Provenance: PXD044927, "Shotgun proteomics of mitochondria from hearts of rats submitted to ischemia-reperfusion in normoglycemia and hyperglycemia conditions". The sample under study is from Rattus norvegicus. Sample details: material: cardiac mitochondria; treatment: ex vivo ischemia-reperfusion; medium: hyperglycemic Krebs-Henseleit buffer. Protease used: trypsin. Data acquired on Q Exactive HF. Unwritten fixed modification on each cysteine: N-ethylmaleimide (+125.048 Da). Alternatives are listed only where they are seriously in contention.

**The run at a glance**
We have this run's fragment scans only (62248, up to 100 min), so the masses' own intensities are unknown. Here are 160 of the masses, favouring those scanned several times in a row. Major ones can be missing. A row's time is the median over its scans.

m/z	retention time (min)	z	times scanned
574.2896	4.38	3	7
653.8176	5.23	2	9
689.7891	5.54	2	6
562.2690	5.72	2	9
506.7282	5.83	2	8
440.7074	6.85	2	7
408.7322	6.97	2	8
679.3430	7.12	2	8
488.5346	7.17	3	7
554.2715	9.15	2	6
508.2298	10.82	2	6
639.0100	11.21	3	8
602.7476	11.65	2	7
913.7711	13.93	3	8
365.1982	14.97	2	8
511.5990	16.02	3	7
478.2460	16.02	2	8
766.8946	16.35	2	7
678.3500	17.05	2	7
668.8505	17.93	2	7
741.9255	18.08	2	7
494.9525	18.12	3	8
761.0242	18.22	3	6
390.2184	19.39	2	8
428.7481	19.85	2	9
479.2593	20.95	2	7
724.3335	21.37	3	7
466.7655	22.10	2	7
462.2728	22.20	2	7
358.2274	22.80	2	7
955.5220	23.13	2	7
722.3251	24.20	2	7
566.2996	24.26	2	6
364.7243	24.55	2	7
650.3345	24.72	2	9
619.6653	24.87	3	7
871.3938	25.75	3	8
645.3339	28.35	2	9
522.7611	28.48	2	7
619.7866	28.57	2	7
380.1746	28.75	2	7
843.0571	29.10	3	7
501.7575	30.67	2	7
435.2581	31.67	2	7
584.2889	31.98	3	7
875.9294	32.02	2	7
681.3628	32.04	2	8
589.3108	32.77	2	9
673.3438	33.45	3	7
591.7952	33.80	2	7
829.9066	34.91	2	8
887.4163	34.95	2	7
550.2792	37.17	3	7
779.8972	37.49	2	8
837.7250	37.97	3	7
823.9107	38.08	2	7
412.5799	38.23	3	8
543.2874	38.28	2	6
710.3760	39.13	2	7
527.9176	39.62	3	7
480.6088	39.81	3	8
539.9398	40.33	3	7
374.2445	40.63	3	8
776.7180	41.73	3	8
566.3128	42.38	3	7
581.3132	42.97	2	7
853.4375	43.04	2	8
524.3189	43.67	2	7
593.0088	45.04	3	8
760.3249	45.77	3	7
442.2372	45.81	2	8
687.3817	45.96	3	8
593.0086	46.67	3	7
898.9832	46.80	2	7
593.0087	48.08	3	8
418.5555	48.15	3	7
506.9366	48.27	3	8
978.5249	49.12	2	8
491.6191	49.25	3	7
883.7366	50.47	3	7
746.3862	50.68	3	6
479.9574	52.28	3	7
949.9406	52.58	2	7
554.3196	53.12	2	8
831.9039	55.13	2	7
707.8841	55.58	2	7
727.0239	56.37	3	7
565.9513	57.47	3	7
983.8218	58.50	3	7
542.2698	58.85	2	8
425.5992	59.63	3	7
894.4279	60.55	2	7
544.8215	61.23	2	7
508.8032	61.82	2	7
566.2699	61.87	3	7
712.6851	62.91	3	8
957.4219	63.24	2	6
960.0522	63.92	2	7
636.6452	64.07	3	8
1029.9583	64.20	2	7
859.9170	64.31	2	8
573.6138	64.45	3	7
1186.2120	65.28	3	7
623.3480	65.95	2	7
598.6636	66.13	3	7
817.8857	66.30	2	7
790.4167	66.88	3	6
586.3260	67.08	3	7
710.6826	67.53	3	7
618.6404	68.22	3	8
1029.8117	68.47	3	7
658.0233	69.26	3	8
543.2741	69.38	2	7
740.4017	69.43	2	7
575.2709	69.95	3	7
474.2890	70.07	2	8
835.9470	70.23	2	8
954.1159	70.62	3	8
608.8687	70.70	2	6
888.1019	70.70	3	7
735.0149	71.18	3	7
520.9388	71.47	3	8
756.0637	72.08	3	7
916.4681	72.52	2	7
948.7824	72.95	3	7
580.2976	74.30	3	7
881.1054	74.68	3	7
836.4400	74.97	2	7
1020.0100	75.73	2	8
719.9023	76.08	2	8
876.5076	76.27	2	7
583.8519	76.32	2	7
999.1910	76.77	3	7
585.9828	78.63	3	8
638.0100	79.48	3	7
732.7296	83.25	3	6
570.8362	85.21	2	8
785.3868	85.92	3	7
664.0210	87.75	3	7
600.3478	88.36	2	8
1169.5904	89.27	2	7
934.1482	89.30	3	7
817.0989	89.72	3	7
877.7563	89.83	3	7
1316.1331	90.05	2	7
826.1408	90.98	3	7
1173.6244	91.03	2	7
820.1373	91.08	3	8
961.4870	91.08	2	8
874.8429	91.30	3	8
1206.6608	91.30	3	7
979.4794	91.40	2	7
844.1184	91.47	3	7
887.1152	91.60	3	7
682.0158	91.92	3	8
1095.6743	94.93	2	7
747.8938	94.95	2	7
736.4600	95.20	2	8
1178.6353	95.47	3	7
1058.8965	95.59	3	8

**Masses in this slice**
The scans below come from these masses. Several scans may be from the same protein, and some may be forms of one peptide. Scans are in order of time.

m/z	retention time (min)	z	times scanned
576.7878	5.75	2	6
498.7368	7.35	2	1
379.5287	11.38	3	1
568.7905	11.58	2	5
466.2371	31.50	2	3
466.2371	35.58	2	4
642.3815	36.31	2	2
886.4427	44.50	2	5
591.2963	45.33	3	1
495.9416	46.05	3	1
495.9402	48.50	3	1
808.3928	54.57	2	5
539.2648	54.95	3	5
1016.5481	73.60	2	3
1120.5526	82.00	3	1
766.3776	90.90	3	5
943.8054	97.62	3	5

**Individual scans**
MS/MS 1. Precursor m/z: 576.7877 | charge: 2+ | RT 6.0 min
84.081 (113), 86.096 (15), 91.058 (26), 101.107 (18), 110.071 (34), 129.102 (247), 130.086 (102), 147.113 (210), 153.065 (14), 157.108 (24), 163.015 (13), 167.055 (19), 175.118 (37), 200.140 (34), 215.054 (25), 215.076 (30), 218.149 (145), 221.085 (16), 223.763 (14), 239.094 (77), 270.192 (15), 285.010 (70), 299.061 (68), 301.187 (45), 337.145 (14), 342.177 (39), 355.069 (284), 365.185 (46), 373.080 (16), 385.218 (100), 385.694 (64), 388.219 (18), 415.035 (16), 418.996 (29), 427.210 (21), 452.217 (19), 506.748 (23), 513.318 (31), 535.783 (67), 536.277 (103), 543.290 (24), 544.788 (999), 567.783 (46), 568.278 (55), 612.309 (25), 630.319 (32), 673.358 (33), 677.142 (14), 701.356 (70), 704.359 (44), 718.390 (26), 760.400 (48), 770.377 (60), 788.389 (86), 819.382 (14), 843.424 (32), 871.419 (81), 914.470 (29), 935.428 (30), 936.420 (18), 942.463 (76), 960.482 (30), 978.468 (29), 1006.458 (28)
Explained peaks: 147.113 (y(1) +K), 218.149 (y(2) +A), 365.185 (y(3) +M[Oxidation]), 452.217 (y(4) +S), 270.192 (b(2) +RL), 385.218 (b(3) +D), 543.290 (b(5) +SA), 630.319 (b(6) +S), 701.356 (b(7) +A), 788.389 (b(8) +S), 935.428 (b(9) +M[Oxidation]), 1006.458 (b(10) +A), 129.102 (y(1)-H2O), 130.086 (y(1)-NH3), 200.140 (y(2)-H2O), 301.187 (y(3)-CH4SO), 388.219 (y(4)-CH4SO), 704.359 (y(8)-CH4SO), 819.382 (y(9)-CH4SO), 612.309 (b(6)-H2O), 342.177 (b(7)-H2O 2+), 770.377 (b(8)-H2O), 385.694 (b(8)-H2O 2+), 942.463 (b(10)-CH4SO), 673.358 (a(7)), 978.468 (a(10)), 544.788 (prec-CH4SO 2+), 567.783 (prec-H2O 2+), 568.278 (prec-NH3 2+), 84.081 (imm K-NH3), 86.096 (imm L/I), 101.107 (imm K)
Proposed peptide: RLDSASASM[Oxidation]AK [99%]
Source protein: Long-chain specific acyl-CoA dehydrogenase, mitochondrial (Acadl, P15650)

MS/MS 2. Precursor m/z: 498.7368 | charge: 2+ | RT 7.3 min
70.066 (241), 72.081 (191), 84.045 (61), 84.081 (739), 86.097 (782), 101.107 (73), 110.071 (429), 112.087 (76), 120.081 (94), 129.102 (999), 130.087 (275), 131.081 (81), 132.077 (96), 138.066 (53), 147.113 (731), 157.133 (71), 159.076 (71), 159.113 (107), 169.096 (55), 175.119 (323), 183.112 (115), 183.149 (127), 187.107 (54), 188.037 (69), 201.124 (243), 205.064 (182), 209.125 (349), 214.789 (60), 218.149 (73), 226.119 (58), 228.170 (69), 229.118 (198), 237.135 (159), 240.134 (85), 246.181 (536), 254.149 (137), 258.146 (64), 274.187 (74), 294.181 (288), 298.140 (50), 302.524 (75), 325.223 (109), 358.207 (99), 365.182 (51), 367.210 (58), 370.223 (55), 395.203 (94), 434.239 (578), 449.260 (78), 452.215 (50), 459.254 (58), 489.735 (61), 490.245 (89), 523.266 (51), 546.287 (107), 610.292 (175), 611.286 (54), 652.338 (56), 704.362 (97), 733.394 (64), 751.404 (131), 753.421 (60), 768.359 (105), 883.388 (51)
Compared with scan 1, the neutral mass is about 156.10 Da lighter. The peaks in common include that scan's y(1), y(2), y(3) and y(4). Moved by the same mass: scan 1's b(3) to 229.118 (b(2) here).
Explained peaks: 147.113 (y(1) +K), 218.149 (y(2) +A), 365.182 (y(3) +M[Oxidation]), 452.215 (y(4) +S), 610.292 (y(6) +SA), 768.359 (y(8) +SA), 883.388 (y(9) +D), 229.118 (b(2) +LD), 129.102 (y(1)-H2O), 130.087 (y(1)-NH3), 459.254 (y(5)-CH4SO), 546.287 (y(6)-CH4SO), 298.140 (b(3)-H2O), 201.124 (a(2)), 489.735 (prec-H2O 2+), 84.081 (imm K-NH3), 86.097 (imm L/I), 101.107 (imm K)
Proposed peptide: LDSASASM[Oxidation]AK [99%]
Source protein: Long-chain specific acyl-CoA dehydrogenase, mitochondrial (Acadl, P15650)

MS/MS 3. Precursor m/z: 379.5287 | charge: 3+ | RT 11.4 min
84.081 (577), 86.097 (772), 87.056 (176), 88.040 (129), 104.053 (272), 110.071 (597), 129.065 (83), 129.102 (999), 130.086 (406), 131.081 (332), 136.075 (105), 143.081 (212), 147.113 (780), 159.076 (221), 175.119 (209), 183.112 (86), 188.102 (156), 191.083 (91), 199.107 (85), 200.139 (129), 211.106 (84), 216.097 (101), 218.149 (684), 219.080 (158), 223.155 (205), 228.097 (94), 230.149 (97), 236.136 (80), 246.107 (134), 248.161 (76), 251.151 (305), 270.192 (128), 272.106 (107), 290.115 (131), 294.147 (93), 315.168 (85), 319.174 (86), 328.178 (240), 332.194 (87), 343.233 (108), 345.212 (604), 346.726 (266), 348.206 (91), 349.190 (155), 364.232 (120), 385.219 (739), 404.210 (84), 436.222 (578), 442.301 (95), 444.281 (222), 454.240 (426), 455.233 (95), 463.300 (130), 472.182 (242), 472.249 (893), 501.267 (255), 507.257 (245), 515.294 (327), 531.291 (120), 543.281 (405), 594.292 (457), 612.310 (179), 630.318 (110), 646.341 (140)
Relative to scan 1, this peptide measures about 16.00 Da lighter. The peaks in common include that scan's b(2), b(3), b(5), b(6), y(1) and y(2). Moved by the same mass: scan 1's y(3) to 349.190, y(4) to 436.222.
Explained peaks: 147.113 (y(1) +K), 218.149 (y(2) +A), 349.190 (y(3) +M), 436.222 (y(4) +S), 507.257 (y(5) +A), 594.292 (y(6) +S), 270.192 (b(2) +RL), 385.219 (b(3) +D), 472.249 (b(4) +S), 543.281 (b(5) +A), 630.318 (b(6) +S), 129.102 (y(1)-H2O), 130.086 (y(1)-NH3), 200.139 (y(2)-H2O), 454.240 (b(4)-H2O), 612.310 (b(6)-H2O), 515.294 (a(5)), 131.081 (SA-CO internal), 159.076 (SA internal), 191.083 (SM-CO internal), 219.080 (SM internal), 228.097 (SAS-H2O internal), 246.107 (SAS internal), 272.106 (ASM-H2O internal), 290.115 (ASM internal), 84.081 (imm K-NH3), 86.097 (imm L/I), 88.040 (imm D), 104.053 (imm M)
Proposed peptide: RLDSASASMAK [99%]
Source protein: Long-chain specific acyl-CoA dehydrogenase, mitochondrial (Acadl, P15650)

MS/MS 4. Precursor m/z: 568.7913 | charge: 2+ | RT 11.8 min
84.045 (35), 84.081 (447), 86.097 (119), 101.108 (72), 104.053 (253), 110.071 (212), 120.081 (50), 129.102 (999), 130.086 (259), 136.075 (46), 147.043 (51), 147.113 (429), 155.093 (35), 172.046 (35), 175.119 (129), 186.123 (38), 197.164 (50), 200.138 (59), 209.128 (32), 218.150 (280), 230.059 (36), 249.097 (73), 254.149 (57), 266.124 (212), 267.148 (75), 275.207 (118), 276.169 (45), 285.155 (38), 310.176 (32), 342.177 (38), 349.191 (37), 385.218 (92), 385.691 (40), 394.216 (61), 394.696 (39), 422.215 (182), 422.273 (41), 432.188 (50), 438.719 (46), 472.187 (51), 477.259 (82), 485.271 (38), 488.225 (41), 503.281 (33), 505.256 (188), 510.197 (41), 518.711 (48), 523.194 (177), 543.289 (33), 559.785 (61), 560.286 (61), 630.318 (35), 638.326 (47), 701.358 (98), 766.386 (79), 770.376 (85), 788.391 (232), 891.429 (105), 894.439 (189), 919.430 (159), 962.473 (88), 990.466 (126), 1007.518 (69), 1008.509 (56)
The same neutral mass as scan 3, in a different charge state and at about the same time. The peaks in common include that scan's b(3), b(5), b(6), y(1), y(2) and y(3).
Explained peaks: 147.113 (y(1) +K), 218.150 (y(2) +A), 349.191 (y(3) +M), 385.218 (b(3) +RLD), 543.289 (b(5) +SA), 630.318 (b(6) +S), 701.358 (b(7) +A), 788.391 (b(8) +S), 394.696 (b(8) 2+), 919.430 (b(9) +M), 990.466 (b(10) +A), 129.102 (y(1)-H2O), 130.086 (y(1)-NH3), 200.138 (y(2)-H2O), 342.177 (b(7)-H2O 2+), 770.376 (b(8)-H2O), 385.691 (b(8)-H2O 2+), 891.429 (a(9)), 962.473 (a(10)), 559.785 (prec-H2O 2+), 84.081 (imm K-NH3), 86.097 (imm L/I), 101.108 (imm K), 104.053 (imm M), 560.286 (prec-H2O 2+ M+1)
Proposed peptide: RLDSASASMAK [99%]
Source protein: Long-chain specific acyl-CoA dehydrogenase, mitochondrial (Acadl, P15650)

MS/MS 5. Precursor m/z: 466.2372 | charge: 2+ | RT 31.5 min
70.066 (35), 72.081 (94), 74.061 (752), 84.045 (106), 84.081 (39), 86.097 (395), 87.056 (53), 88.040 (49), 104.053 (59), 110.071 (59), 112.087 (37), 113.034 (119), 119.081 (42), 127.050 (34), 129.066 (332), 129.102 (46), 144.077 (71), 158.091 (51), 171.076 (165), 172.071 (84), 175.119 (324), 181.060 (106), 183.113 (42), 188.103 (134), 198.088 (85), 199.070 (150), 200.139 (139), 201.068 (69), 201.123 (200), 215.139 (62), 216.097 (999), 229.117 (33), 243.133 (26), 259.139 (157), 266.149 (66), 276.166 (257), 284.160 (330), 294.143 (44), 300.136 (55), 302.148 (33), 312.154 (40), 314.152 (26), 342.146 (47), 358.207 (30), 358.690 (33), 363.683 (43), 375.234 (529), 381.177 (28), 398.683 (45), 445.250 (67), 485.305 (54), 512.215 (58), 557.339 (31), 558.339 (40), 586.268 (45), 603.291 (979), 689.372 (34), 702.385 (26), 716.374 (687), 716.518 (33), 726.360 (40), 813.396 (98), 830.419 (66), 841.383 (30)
Explained peaks: 175.119 (y(1) +R), 276.166 (y(2) +T), 375.234 (y(3) +V), 603.291 (y(4) +C), 302.148 (y(4) 2+), 716.374 (y(5) +I), 358.690 (y(5) 2+), 830.419 (y(6) +N), 216.097 (b(2) +TN), 158.091 (y(1)-NH3), 259.139 (y(2)-NH3), 358.207 (y(3)-NH3), 586.268 (y(4)-NH3), 813.396 (y(6)-NH3), 198.088 (b(2)-H2O), 199.070 (b(2)-NH3), 312.154 (b(3)-NH3), 74.061 (a(1)), 188.103 (a(2)), 183.113 (VT-H2O internal), 201.123 (VT internal), 314.152 (IC-CO internal), 342.146 (IC internal), 72.081 (imm V), 86.097 (imm L/I), 87.056 (imm N), 112.087 (imm R-NH3)
Proposed peptide: TNICVTR [99%]
Source protein: Long-chain specific acyl-CoA dehydrogenase, mitochondrial (Acadl, P15650)

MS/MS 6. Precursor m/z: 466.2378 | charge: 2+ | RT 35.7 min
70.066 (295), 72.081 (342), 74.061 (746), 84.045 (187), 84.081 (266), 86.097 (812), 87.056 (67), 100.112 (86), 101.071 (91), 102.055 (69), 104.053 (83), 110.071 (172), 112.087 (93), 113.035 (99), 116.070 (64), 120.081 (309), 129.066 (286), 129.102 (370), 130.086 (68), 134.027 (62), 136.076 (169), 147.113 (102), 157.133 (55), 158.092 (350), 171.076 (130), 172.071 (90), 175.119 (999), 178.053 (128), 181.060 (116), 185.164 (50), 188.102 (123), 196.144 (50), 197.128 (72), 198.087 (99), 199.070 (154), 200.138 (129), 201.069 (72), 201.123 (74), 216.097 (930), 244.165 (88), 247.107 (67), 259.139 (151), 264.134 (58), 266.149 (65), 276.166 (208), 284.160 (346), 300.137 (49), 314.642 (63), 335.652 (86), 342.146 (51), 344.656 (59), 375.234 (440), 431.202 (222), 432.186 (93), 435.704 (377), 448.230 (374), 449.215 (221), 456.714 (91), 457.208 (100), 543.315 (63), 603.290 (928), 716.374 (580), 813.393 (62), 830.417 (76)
Same precursor as scan 5, but 4 min later. Recurring here: that scan's b(2), y(1), y(2), y(3), y(4), y(5) and y(6).
Explained peaks: 175.119 (y(1) +R), 276.166 (y(2) +T), 375.234 (y(3) +V), 603.290 (y(4) +C), 716.374 (y(5) +I), 830.417 (y(6) +N), 216.097 (b(2) +TN), 158.092 (y(1)-NH3), 259.139 (y(2)-NH3), 813.393 (y(6)-NH3), 198.087 (b(2)-H2O), 199.070 (b(2)-NH3), 74.061 (a(1)), 188.102 (a(2)), 201.123 (VT internal), 342.146 (IC internal), 72.081 (imm V), 86.097 (imm L/I), 87.056 (imm N), 112.087 (imm R-NH3)
Proposed peptide: TNICVTR [99%]
Source protein: Long-chain specific acyl-CoA dehydrogenase, mitochondrial (Acadl, P15650)

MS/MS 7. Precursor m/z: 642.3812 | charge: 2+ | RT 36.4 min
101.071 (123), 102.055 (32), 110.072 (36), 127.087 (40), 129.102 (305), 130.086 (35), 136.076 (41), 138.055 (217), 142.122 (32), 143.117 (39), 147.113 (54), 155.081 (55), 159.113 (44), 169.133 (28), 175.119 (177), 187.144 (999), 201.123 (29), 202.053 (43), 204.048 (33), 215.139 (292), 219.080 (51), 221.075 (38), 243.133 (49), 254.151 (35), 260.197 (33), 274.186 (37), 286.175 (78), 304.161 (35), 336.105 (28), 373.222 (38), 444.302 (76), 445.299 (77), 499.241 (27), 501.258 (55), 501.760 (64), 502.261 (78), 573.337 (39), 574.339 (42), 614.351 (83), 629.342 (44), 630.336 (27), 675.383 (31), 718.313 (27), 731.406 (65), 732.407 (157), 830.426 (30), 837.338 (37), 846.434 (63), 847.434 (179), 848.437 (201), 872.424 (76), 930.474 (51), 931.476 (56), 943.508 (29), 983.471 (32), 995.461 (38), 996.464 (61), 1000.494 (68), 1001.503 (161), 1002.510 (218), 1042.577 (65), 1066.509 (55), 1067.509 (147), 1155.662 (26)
Explained peaks: 147.113 (y(1) +K), 260.197 (y(2) +I), 614.351 (y(5) +PQE), 943.508 (y(8) +ESL), 1042.577 (y(9) +V), 1155.662 (y(10) +L), 129.102 (y(1)-H2O), 130.086 (y(1)-NH3), 101.071 (imm Q), 102.055 (imm E)
Proposed peptide: KLVESLPQEIK [90%]
Source protein: Large ribosomal subunit protein bL12m (Mrpl12, D3ZXF9)

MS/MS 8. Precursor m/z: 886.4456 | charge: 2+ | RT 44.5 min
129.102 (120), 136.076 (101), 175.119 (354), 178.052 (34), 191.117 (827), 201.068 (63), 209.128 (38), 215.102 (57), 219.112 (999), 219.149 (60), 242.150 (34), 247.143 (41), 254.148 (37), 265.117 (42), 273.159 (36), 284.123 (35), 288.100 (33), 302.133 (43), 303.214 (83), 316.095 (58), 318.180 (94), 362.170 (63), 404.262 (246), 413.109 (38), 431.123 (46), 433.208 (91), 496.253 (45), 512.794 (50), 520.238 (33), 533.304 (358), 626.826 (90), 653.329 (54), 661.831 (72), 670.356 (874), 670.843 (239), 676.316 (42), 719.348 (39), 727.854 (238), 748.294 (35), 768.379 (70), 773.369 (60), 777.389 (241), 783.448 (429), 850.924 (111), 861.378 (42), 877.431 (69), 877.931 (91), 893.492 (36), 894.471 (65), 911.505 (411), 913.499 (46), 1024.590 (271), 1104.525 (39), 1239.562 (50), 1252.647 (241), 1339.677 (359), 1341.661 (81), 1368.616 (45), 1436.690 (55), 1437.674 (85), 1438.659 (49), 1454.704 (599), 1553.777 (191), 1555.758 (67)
Explained peaks: 175.119 (y(1) +R), 303.214 (y(2) +K), 404.262 (y(3) +T), 533.304 (y(4) +E), 670.356 (y(5) +H), 783.448 (y(6) +L), 911.505 (y(7) +Q), 1024.590 (y(8) +L), 512.794 (y(8) 2+), 1252.647 (y(9) +C), 626.826 (y(9) 2+), 1339.677 (y(10) +S), 1454.704 (y(11) +D), 727.854 (y(11) 2+), 1553.777 (y(12) +V), 777.389 (y(12) 2+), 850.924 (y(13) 2+ +F), 219.112 (b(2) +AF), 318.180 (b(3) +V), 433.208 (b(4) +D), 520.238 (b(5) +S), 748.294 (b(6) +C), 861.378 (b(7) +L), 1368.616 (b(11)), 653.329 (y(5)-NH3), 893.492 (y(7)-H2O), 894.471 (y(7)-NH3), 661.831 (y(10)-NH3 2+), 1436.690 (y(11)-H2O), 1437.674 (y(11)-NH3), 719.348 (y(11)-NH3 2+), 768.379 (y(12)-H2O 2+), 191.117 (a(2)), 877.431 (prec-H2O 2+), 877.931 (prec-NH3 2+), 215.102 (VD internal), 219.149 (FV-CO internal), 242.150 (LQ internal), 247.143 (FV internal), 284.123 (VDS-H2O internal), 288.100 (SC-CO internal), 302.133 (VDS internal), 316.095 (SC internal), 362.170 (FVD internal), 413.109 (DSC-H2O internal), 431.123 (DSC internal), 496.253 (HETK internal)
Proposed peptide: AFVDSCLQLHETKR [99%]
Source protein: Long-chain specific acyl-CoA dehydrogenase, mitochondrial (Acadl, P15650)

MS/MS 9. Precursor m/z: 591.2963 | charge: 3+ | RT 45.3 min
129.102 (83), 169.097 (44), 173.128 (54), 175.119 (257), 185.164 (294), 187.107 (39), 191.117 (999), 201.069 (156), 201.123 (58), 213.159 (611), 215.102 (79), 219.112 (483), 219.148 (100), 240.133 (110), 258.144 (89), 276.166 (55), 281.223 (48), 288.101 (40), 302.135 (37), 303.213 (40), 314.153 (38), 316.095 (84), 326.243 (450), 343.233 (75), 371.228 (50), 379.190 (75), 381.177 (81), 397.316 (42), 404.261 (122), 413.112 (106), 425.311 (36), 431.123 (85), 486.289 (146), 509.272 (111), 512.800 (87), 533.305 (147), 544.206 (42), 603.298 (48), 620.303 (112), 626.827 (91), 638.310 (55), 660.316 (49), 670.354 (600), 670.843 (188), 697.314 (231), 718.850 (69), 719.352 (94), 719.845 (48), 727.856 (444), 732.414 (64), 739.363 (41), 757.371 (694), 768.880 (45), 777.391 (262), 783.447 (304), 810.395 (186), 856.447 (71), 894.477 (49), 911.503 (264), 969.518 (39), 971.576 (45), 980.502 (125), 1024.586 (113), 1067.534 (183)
The same neutral mass as scan 8, at another charge. Recurring here: that scan's y(5), y(6), y(7), y(8), y(8) 2+, y(9) 2+, y(11) 2+ and y(12) 2+.
Explained peaks: 175.119 (y(1) +R), 303.213 (y(2) +K), 404.261 (y(3) +T), 533.305 (y(4) +E), 670.354 (y(5) +H), 783.447 (y(6) +L), 911.503 (y(7) +Q), 1024.586 (y(8) +L), 512.800 (y(8) 2+), 626.827 (y(9) 2+ +C), 727.856 (y(11) 2+ +DS), 777.391 (y(12) 2+ +V), 219.112 (b(2) +AF), 894.477 (y(7)-NH3), 718.850 (y(11)-H2O 2+), 768.880 (y(12)-NH3 2+), 191.117 (a(2)), 187.107 (VD-CO internal), 215.102 (VD internal), 288.101 (SC-CO internal), 302.135 (VDS internal), 316.095 (SC internal), 413.112 (DSC-H2O internal), 431.123 (DSC internal), 544.206 (DSCL internal), 719.352 (y(11)-H2O 2+ M+1)
Proposed peptide: AFVDSCLQLHETKR [99%]
Source protein: Long-chain specific acyl-CoA dehydrogenase, mitochondrial (Acadl, P15650)
Apparently also in the isolation window: ISGLIYEETR/2 at m/z 590.81, with 201.123 (b(2)), 258.144 (b(3)), 276.166 (y(2)), 371.228 (b(4)), 697.314 (y(5)), 810.395 (y(6)), 980.502 (y(8)), 1067.534 (y(9))

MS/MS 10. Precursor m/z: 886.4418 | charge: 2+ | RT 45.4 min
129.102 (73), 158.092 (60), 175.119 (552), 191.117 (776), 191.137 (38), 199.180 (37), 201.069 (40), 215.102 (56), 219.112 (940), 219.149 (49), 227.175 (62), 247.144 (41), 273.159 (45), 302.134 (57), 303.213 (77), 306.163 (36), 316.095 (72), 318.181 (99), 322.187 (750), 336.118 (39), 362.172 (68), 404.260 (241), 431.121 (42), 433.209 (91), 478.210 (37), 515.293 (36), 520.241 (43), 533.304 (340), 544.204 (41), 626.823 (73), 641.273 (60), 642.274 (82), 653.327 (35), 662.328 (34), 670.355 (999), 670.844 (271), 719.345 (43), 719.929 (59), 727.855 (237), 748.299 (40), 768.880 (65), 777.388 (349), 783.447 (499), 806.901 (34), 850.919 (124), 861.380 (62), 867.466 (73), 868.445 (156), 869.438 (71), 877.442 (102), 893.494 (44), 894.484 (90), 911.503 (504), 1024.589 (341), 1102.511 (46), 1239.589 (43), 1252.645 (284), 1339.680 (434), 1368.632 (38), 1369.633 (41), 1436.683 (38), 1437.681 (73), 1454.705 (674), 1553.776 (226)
Same neutral mass as scan 9, in a different charge state and at about the same time. Recurring here: scan 9's y(4), y(5), y(6), y(7), y(8), y(9) 2+, y(11) 2+ and y(12) 2+.
Explained peaks: 175.119 (y(1) +R), 303.213 (y(2) +K), 404.260 (y(3) +T), 533.304 (y(4) +E), 670.355 (y(5) +H), 783.447 (y(6) +L), 911.503 (y(7) +Q), 1024.589 (y(8) +L), 1252.645 (y(9) +C), 626.823 (y(9) 2+), 1339.680 (y(10) +S), 1454.705 (y(11) +D), 727.855 (y(11) 2+), 1553.776 (y(12) +V), 777.388 (y(12) 2+), 850.919 (y(13) 2+ +F), 219.112 (b(2) +AF), 318.181 (b(3) +V), 433.209 (b(4) +D), 520.241 (b(5) +S), 748.299 (b(6) +C), 861.380 (b(7) +L), 1102.511 (b(9) +QL), 1239.589 (b(10) +H), 1368.632 (b(11) +E), 158.092 (y(1)-NH3), 515.293 (y(4)-H2O), 893.494 (y(7)-H2O), 894.484 (y(7)-NH3), 1436.683 (y(11)-H2O), 1437.681 (y(11)-NH3), 719.345 (y(11)-NH3 2+), 768.880 (y(12)-NH3 2+), 191.117 (a(2)), 877.442 (prec-H2O 2+), 215.102 (VD internal), 219.149 (FV-CO internal), 247.144 (FV internal), 302.134 (VDS internal), 316.095 (SC internal), 362.172 (FVD internal), 431.121 (DSC internal), 544.204 (DSCL internal), 1369.633 (b(11) M+1)
Proposed peptide: AFVDSCLQLHETKR [99%]
Source protein: Long-chain specific acyl-CoA dehydrogenase, mitochondrial (Acadl, P15650)

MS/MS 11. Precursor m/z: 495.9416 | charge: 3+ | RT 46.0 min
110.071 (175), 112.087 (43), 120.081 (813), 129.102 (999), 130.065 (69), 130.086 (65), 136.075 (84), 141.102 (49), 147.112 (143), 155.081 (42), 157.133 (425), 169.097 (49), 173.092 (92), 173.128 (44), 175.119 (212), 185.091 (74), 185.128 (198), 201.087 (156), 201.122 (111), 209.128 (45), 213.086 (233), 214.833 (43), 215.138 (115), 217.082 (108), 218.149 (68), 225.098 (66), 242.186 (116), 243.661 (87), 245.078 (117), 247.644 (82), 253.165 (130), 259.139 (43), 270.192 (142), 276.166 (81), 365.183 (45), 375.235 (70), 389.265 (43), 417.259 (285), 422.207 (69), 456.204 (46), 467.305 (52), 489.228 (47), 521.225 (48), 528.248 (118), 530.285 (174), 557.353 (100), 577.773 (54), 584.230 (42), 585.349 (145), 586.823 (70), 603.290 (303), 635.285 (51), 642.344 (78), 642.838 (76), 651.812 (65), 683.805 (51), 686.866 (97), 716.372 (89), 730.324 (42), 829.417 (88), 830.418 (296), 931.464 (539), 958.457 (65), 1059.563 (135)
Compared with scan 6, the neutral mass is about 554.34 Da heavier. Recurring here: scan 6's y(1), y(2), y(3), y(4), y(5) and y(6).
Explained peaks: 175.119 (y(1) +R), 276.166 (y(2) +T), 375.235 (y(3) +V), 603.290 (y(4) +C), 716.372 (y(5) +I), 830.418 (y(6) +N), 931.464 (y(7) +T), 1059.563 (y(8) +K), 530.285 (y(8) 2+), 586.823 (y(9) 2+ +L), 686.866 (y(11) 2+ +AE), 185.128 (b(2) +LA), 259.139 (y(2)-NH3), 642.344 (y(10)-H2O 2+), 642.838 (y(10)-NH3 2+), 157.133 (a(2)), 112.087 (imm R-NH3)
Proposed peptide: LAELKTNICVTR [99%]
Source protein: Long-chain specific acyl-CoA dehydrogenase, mitochondrial (Acadl, P15650)

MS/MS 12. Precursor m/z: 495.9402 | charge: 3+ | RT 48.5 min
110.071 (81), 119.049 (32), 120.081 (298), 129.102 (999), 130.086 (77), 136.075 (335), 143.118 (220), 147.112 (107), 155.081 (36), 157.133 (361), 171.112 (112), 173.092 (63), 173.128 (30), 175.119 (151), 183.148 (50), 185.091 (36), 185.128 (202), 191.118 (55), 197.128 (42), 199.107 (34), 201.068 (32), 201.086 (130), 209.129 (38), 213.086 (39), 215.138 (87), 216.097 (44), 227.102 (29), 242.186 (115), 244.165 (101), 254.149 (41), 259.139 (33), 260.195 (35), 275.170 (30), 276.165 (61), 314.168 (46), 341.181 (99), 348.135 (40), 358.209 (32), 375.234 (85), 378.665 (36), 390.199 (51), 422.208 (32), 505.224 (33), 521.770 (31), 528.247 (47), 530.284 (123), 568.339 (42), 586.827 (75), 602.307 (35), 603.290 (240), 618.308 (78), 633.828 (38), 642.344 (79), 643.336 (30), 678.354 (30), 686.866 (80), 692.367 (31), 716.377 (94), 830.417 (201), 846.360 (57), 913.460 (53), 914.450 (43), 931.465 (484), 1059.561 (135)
Same precursor as scan 11, but 2 min later. The peaks in common include that scan's y(4), y(5), y(6), y(7), y(8), y(8) 2+, y(9) 2+ and y(11) 2+.
Explained peaks: 175.119 (y(1) +R), 276.165 (y(2) +T), 375.234 (y(3) +V), 603.290 (y(4) +C), 716.377 (y(5) +I), 830.417 (y(6) +N), 931.465 (y(7) +T), 1059.561 (y(8) +K), 530.284 (y(8) 2+), 586.827 (y(9) 2+ +L), 686.866 (y(11) 2+ +AE), 185.128 (b(2) +LA), 314.168 (b(3) +E), 259.139 (y(2)-NH3), 358.209 (y(3)-NH3), 913.460 (y(7)-H2O), 521.770 (y(8)-NH3 2+), 642.344 (y(10)-H2O 2+), 678.354 (y(11)-NH3 2+), 157.133 (a(2))
Proposed peptide: LAELKTNICVTR [99%]
Source protein: Long-chain specific acyl-CoA dehydrogenase, mitochondrial (Acadl, P15650)

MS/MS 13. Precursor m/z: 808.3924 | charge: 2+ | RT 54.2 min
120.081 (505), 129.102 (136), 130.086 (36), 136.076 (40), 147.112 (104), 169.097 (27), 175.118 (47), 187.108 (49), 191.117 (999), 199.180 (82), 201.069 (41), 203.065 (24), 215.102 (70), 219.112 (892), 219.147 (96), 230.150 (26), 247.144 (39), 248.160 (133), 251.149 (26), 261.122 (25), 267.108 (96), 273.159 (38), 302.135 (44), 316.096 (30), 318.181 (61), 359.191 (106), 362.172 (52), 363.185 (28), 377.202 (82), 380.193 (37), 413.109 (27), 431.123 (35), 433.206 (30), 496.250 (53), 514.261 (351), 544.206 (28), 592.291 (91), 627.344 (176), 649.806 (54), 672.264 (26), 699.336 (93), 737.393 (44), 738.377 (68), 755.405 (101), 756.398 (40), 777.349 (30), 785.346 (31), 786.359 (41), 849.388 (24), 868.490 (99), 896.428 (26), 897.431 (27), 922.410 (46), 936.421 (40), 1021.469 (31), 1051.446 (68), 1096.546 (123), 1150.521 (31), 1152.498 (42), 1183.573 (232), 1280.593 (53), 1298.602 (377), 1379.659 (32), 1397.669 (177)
Relative to scan 9, the neutral mass is about 156.10 Da lighter. The peaks in common include scan 9's b(2). Moved by the same mass: that scan's y(2) to 147.112 (y(1) here), y(3) to 248.160 (y(2) here), y(4) to 377.202 (y(3) here), y(5) to 514.261 (y(4) here), y(6) to 627.344 (y(5) here).
Explained peaks: 147.112 (y(1) +K), 248.160 (y(2) +T), 377.202 (y(3) +E), 514.261 (y(4) +H), 627.344 (y(5) +L), 755.405 (y(6) +Q), 868.490 (y(7) +L), 1096.546 (y(8) +C), 1183.573 (y(9) +S), 592.291 (y(9) 2+), 1298.602 (y(10) +D), 649.806 (y(10) 2+), 1397.669 (y(11) +V), 699.336 (y(11) 2+), 219.112 (b(2) +AF), 318.181 (b(3) +V), 433.206 (b(4) +D), 129.102 (y(1)-H2O), 130.086 (y(1)-NH3), 230.150 (y(2)-H2O), 359.191 (y(3)-H2O), 496.250 (y(4)-H2O), 737.393 (y(6)-H2O), 738.377 (y(6)-NH3), 1280.593 (y(10)-H2O), 1379.659 (y(11)-H2O), 191.117 (a(2)), 187.108 (VD-CO internal), 203.065 (DS internal), 215.102 (VD internal), 219.147 (FV-CO internal), 247.144 (FV internal), 251.149 (LH internal), 267.108 (HE internal), 302.135 (VDS internal), 316.096 (SC internal), 362.172 (FVD internal), 380.193 (LHE internal), 413.109 (DSC-H2O internal), 431.123 (DSC internal), 544.206 (DSCL internal), 120.081 (imm F)
Proposed peptide: AFVDSCLQLHETK [99%]
Source protein: Long-chain specific acyl-CoA dehydrogenase, mitochondrial (Acadl, P15650)

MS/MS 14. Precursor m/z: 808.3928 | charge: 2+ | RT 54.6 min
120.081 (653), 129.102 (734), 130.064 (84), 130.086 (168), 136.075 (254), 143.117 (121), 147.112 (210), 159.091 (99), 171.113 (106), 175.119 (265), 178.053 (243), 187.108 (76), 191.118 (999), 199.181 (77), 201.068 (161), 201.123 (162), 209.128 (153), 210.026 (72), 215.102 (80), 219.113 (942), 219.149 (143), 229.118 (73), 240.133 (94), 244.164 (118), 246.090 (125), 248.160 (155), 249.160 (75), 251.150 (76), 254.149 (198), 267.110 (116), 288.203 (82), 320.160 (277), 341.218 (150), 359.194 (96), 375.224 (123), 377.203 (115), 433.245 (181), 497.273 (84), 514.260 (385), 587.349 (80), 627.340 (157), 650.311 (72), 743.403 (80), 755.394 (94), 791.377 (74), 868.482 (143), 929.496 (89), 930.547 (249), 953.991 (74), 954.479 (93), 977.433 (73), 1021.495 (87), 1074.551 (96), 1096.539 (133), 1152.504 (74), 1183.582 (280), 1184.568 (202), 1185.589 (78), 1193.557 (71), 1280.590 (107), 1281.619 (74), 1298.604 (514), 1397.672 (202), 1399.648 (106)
The same precursor as scan 13 and at about the same time. The peaks in common include scan 13's y(4), y(5), y(6), y(7), y(8), y(9), y(10) and y(11).
Explained peaks: 147.112 (y(1) +K), 248.160 (y(2) +T), 377.203 (y(3) +E), 514.260 (y(4) +H), 627.340 (y(5) +L), 755.394 (y(6) +Q), 868.482 (y(7) +L), 1096.539 (y(8) +C), 1183.582 (y(9) +S), 1298.604 (y(10) +D), 1397.672 (y(11) +V), 219.113 (b(2) +AF), 129.102 (y(1)-H2O), 130.086 (y(1)-NH3), 359.194 (y(3)-H2O), 1280.590 (y(10)-H2O), 191.118 (a(2)), 187.108 (VD-CO internal), 215.102 (VD internal), 251.150 (LH internal), 267.110 (HE internal), 120.081 (imm F)
Proposed peptide: AFVDSCLQLHETK [99%]
Source protein: Long-chain specific acyl-CoA dehydrogenase, mitochondrial (Acadl, P15650)

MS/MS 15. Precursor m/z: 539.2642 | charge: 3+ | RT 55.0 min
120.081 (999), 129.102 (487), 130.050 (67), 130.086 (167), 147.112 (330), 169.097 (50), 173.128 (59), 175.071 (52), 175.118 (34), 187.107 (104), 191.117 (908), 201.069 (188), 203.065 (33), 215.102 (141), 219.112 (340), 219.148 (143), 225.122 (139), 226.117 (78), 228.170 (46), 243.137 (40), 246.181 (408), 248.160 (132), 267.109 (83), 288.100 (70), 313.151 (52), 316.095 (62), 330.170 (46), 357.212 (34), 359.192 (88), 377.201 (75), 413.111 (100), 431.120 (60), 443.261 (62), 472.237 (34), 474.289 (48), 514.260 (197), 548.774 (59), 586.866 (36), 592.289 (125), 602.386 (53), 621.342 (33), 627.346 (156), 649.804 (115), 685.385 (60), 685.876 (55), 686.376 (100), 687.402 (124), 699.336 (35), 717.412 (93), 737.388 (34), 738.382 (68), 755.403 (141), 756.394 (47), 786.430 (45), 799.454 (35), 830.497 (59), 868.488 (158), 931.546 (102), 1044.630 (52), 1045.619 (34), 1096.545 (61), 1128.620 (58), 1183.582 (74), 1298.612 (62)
Same neutral mass as scan 14, in a different charge state and at about the same time. Recurring here: scan 14's y(3), y(4), y(5), y(6), y(7), y(8), y(9) and y(10).
Explained peaks: 147.112 (y(1) +K), 248.160 (y(2) +T), 377.201 (y(3) +E), 514.260 (y(4) +H), 627.346 (y(5) +L), 755.403 (y(6) +Q), 868.488 (y(7) +L), 1096.545 (y(8) +C), 548.774 (y(8) 2+), 1183.582 (y(9) +S), 592.289 (y(9) 2+), 1298.612 (y(10) +D), 649.804 (y(10) 2+), 699.336 (y(11) 2+ +V), 219.112 (b(2) +AF), 129.102 (y(1)-H2O), 130.086 (y(1)-NH3), 359.192 (y(3)-H2O), 737.388 (y(6)-H2O), 738.382 (y(6)-NH3), 191.117 (a(2)), 175.071 (DS-CO internal), 187.107 (VD-CO internal), 203.065 (DS internal), 215.102 (VD internal), 267.109 (HE internal), 288.100 (SC-CO internal), 316.095 (SC internal), 413.111 (DSC-H2O internal), 431.120 (DSC internal), 120.081 (imm F)
Proposed peptide: AFVDSCLQLHETK [99%]
Source protein: Long-chain specific acyl-CoA dehydrogenase, mitochondrial (Acadl, P15650)

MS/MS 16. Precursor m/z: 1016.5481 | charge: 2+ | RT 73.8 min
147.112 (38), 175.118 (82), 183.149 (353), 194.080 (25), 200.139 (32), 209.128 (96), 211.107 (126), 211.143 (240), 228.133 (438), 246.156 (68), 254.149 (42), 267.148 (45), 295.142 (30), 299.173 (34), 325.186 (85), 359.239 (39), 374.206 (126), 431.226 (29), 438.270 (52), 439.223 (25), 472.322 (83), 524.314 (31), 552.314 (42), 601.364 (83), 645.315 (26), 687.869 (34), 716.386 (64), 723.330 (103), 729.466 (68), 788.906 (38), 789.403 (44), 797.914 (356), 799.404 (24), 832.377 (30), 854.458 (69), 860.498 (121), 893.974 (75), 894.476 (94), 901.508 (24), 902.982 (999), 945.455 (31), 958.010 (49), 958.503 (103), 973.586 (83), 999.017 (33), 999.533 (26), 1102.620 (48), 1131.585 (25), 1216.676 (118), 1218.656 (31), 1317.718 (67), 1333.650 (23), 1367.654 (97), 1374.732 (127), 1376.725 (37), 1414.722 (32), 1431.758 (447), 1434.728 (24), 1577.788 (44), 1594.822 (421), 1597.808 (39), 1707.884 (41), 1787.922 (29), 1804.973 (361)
Explained peaks: 175.118 (y(1) +R), 246.156 (y(2) +A), 359.239 (y(3) +I), 472.322 (y(4) +L), 601.364 (y(5) +E), 729.466 (y(6) +K), 860.498 (y(7) +M), 973.586 (y(8) +I), 1102.620 (y(9) +E), 1216.676 (y(10) +N), 1317.718 (y(11) +T), 1374.732 (y(12) +G), 687.869 (y(12) 2+), 716.386 (y(13) 2+ +G), 1594.822 (y(14) +Y), 797.914 (y(14) 2+), 1707.884 (y(15) +I), 854.458 (y(15) 2+), 1804.973 (y(16) +P), 902.982 (y(16) 2+), 228.133 (b(2) +VQ), 325.186 (b(3) +P), 438.270 (b(4) +I), 893.974 (b(16) 2+), 1577.788 (y(14)-NH3), 788.906 (y(14)-H2O 2+), 789.403 (y(14)-NH3 2+), 1787.922 (y(16)-NH3), 894.476 (y(16)-NH3 2+), 958.010 (y(17)-H2O 2+), 958.503 (y(17)-NH3 2+), 211.107 (b(2)-NH3), 799.404 (b(8)-NH3), 200.139 (a(2)), 183.149 (PI-CO internal), 211.143 (PI internal), 374.206 (PIY internal), 431.226 (PIYG internal)
Proposed peptide: VQPIYGGTNEIMKELIAR [99%]
Source protein: Long-chain specific acyl-CoA dehydrogenase, mitochondrial (Acadl, P15650)

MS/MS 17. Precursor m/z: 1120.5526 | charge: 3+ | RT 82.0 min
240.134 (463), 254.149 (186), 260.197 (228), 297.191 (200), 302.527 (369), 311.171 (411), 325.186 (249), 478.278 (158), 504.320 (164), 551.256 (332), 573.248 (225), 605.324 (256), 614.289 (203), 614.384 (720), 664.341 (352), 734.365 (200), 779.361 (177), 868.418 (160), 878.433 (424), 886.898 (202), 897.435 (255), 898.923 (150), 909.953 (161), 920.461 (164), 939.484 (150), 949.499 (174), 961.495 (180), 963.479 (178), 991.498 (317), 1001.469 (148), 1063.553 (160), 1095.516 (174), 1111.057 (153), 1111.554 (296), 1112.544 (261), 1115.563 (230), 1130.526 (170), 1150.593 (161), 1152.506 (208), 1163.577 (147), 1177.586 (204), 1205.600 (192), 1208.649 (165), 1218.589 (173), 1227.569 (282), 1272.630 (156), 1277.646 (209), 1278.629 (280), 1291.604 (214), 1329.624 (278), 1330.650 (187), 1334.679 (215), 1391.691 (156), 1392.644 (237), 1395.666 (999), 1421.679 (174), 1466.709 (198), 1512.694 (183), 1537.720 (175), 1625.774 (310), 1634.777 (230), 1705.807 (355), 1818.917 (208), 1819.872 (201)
Explained peaks: 1001.469 (y(9)), 1130.526 (y(10) +E), 1227.569 (y(11) +P), 614.289 (y(11) 2+), 1395.666 (y(13) +PA), 1466.709 (y(14) +A), 1537.720 (y(15) +A), 1705.807 (y(17) +PA), 1329.624 (b(13))
Proposed peptide: IQDVGLMPMGGMVPGAVPAAAPAPEAAEEEDLPK isolated at M+1 [60%]
Source protein: Large ribosomal subunit protein bL12m (Mrpl12, D3ZXF9), if the peptide is right

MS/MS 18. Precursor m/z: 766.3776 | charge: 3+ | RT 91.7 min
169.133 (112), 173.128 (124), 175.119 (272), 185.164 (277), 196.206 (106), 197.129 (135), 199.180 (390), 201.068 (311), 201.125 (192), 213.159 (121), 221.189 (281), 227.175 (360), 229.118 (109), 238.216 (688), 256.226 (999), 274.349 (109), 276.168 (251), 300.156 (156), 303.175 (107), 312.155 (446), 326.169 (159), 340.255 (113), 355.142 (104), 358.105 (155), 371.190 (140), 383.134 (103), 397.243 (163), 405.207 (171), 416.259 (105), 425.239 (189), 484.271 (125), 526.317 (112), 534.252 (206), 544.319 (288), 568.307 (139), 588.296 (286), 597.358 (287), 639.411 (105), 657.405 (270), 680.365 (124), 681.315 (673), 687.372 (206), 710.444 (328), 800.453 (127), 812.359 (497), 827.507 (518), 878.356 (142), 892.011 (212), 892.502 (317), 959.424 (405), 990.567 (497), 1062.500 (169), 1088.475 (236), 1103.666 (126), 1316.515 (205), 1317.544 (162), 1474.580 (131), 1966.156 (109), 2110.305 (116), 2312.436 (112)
Explained peaks: 175.119 (y(1) +R), 276.168 (y(2) +T), 405.207 (y(3) +E), 534.252 (y(4) +E), 681.315 (y(5) +F), 812.359 (y(6) +M), 959.424 (y(7) +F), 1088.475 (y(8) +E), 1316.515 (y(9) +C), 1474.580 (y(11) +SA), 227.175 (b(2) +LL), 340.255 (b(3) +I), 526.317 (b(5) +AD), 639.411 (b(6) +L), 710.444 (b(7) +A), 199.180 (a(2)), 300.156 (IAD internal), 371.190 (ADLA internal)
Proposed peptide: LLIADLAISACEFMFEETR [99%]
Source protein: Long-chain specific acyl-CoA dehydrogenase, mitochondrial (Acadl, P15650)

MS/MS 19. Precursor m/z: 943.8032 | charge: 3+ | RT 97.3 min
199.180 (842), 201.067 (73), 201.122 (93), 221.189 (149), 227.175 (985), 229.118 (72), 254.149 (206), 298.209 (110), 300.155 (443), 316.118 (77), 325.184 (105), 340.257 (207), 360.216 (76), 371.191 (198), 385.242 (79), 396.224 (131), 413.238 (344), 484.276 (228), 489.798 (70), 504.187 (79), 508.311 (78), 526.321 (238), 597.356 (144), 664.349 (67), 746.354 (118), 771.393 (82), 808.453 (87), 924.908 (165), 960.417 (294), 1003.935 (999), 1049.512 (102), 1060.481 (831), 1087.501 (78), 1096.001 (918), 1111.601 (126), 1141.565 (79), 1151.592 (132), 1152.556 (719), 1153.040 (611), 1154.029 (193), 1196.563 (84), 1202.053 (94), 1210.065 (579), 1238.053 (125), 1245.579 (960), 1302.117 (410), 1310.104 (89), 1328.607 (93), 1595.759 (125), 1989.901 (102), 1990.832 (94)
Against scan 18, the neutral mass is about 532.28 Da heavier. Shared peaks include scan 18's b(2), b(3) and b(5). Moved by the same mass: scan 18's y(2) to 808.453 (y(6) here).
Explained peaks: 808.453 (y(6)), 746.354 (y(11) 2+), 924.908 (y(13) 2+ +CE), 960.417 (y(14) 2+ +A), 1003.935 (y(15) 2+ +S), 1060.481 (y(16) 2+ +I), 1096.001 (y(17) 2+ +A), 1152.556 (y(18) 2+ +L), 1210.065 (y(19) 2+ +D), 1245.579 (y(20) 2+ +A), 1302.117 (y(21) 2+ +I), 227.175 (b(2) +LL), 340.257 (b(3) +I), 526.321 (b(5) +AD), 1049.512 (y(8)-NH3), 1196.563 (y(9)-NH3), 1087.501 (y(17)-NH3 2+), 508.311 (b(5)-H2O), 199.180 (a(2)), 201.122 (IS internal), 229.118 (DL internal), 300.155 (IAD internal), 371.191 (ADLA internal), 385.242 (LAIS internal), 413.238 (LIAD internal)
Proposed peptide: LLIADLAISACEFMFEETRNYVR [99%]
Source protein: Long-chain specific acyl-CoA dehydrogenase, mitochondrial (Acadl, P15650)

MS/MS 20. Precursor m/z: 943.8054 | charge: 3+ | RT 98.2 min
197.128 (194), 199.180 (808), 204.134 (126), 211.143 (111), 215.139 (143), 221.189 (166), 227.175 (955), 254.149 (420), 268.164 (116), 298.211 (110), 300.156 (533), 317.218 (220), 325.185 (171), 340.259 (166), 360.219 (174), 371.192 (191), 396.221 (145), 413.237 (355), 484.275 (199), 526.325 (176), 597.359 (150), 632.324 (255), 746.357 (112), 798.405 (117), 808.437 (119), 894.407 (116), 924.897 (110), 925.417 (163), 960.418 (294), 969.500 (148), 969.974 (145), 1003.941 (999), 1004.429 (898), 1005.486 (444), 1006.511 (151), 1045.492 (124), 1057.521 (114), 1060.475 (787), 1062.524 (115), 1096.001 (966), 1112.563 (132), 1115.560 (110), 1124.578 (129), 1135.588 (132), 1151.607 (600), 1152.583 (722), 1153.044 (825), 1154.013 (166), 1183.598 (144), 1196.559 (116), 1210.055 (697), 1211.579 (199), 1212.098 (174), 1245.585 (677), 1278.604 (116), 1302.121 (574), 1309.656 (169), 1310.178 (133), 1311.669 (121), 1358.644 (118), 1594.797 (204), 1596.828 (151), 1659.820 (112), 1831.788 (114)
The same precursor as scan 19. Recurring here: scan 19's y(13) 2+, y(14) 2+, y(15) 2+, y(16) 2+, y(17) 2+, y(19) 2+, y(20) 2+ and y(21) 2+.
Explained peaks: 808.437 (y(6)), 746.357 (y(11) 2+), 924.897 (y(13) 2+ +CE), 960.418 (y(14) 2+ +A), 1003.941 (y(15) 2+ +S), 1060.475 (y(16) 2+ +I), 1096.001 (y(17) 2+ +A), 1210.055 (y(19) 2+ +DL), 1245.585 (y(20) 2+ +A), 1302.121 (y(21) 2+ +I), 1358.644 (y(22) 2+ +L), 227.175 (b(2) +LL), 340.259 (b(3) +I), 526.325 (b(5) +AD), 1278.604 (b(21) 2+), 1196.559 (y(9)-NH3), 1831.788 (y(13)-NH3), 199.180 (a(2)), 298.211 (LIA internal), 300.156 (IAD internal), 371.192 (ADLA internal), 413.237 (LIAD internal)
Proposed peptide: LLIADLAISACEFMFEETRNYVR [99%]
Source protein: Long-chain specific acyl-CoA dehydrogenase, mitochondrial (Acadl, P15650)

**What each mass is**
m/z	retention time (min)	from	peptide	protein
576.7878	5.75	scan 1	RLDSASASM[Oxidation]AK	Acadl
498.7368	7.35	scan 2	LDSASASM[Oxidation]AK	Acadl
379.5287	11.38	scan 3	RLDSASASMAK	Acadl
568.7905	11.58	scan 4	RLDSASASMAK	Acadl
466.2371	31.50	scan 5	TNICVTR	Acadl
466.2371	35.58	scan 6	TNICVTR	Acadl
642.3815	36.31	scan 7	KLVESLPQEIK	Mrpl12
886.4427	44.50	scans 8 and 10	AFVDSCLQLHETKR	Acadl
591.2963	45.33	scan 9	AFVDSCLQLHETKR	Acadl
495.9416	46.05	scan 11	LAELKTNICVTR	Acadl
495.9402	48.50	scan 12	LAELKTNICVTR	Acadl
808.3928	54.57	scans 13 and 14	AFVDSCLQLHETK	Acadl
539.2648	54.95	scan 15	AFVDSCLQLHETK	Acadl
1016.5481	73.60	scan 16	VQPIYGGTNEIMKELIAR	Acadl
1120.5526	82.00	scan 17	IQDVGLMPMGGMVPGAVPAAAPAPEAAEEEDLPK isolated at M+1 (uncertain)	Mrpl12, if the peptide is right
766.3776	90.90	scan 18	LLIADLAISACEFMFEETR	Acadl
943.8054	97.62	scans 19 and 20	LLIADLAISACEFMFEETRNYVR	Acadl

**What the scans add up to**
- Scans 1, 2, 3, 4, 5, 6, 8, 9, 10, 11, 12, 13, 14, 15, 16, 18, 19 and 20: 9 peptides of Long-chain specific acyl-CoA dehydrogenase, mitochondrial (Acadl, P15650). These scans cover residues 293-315, 334-369 and 407-424 of its 430 residues.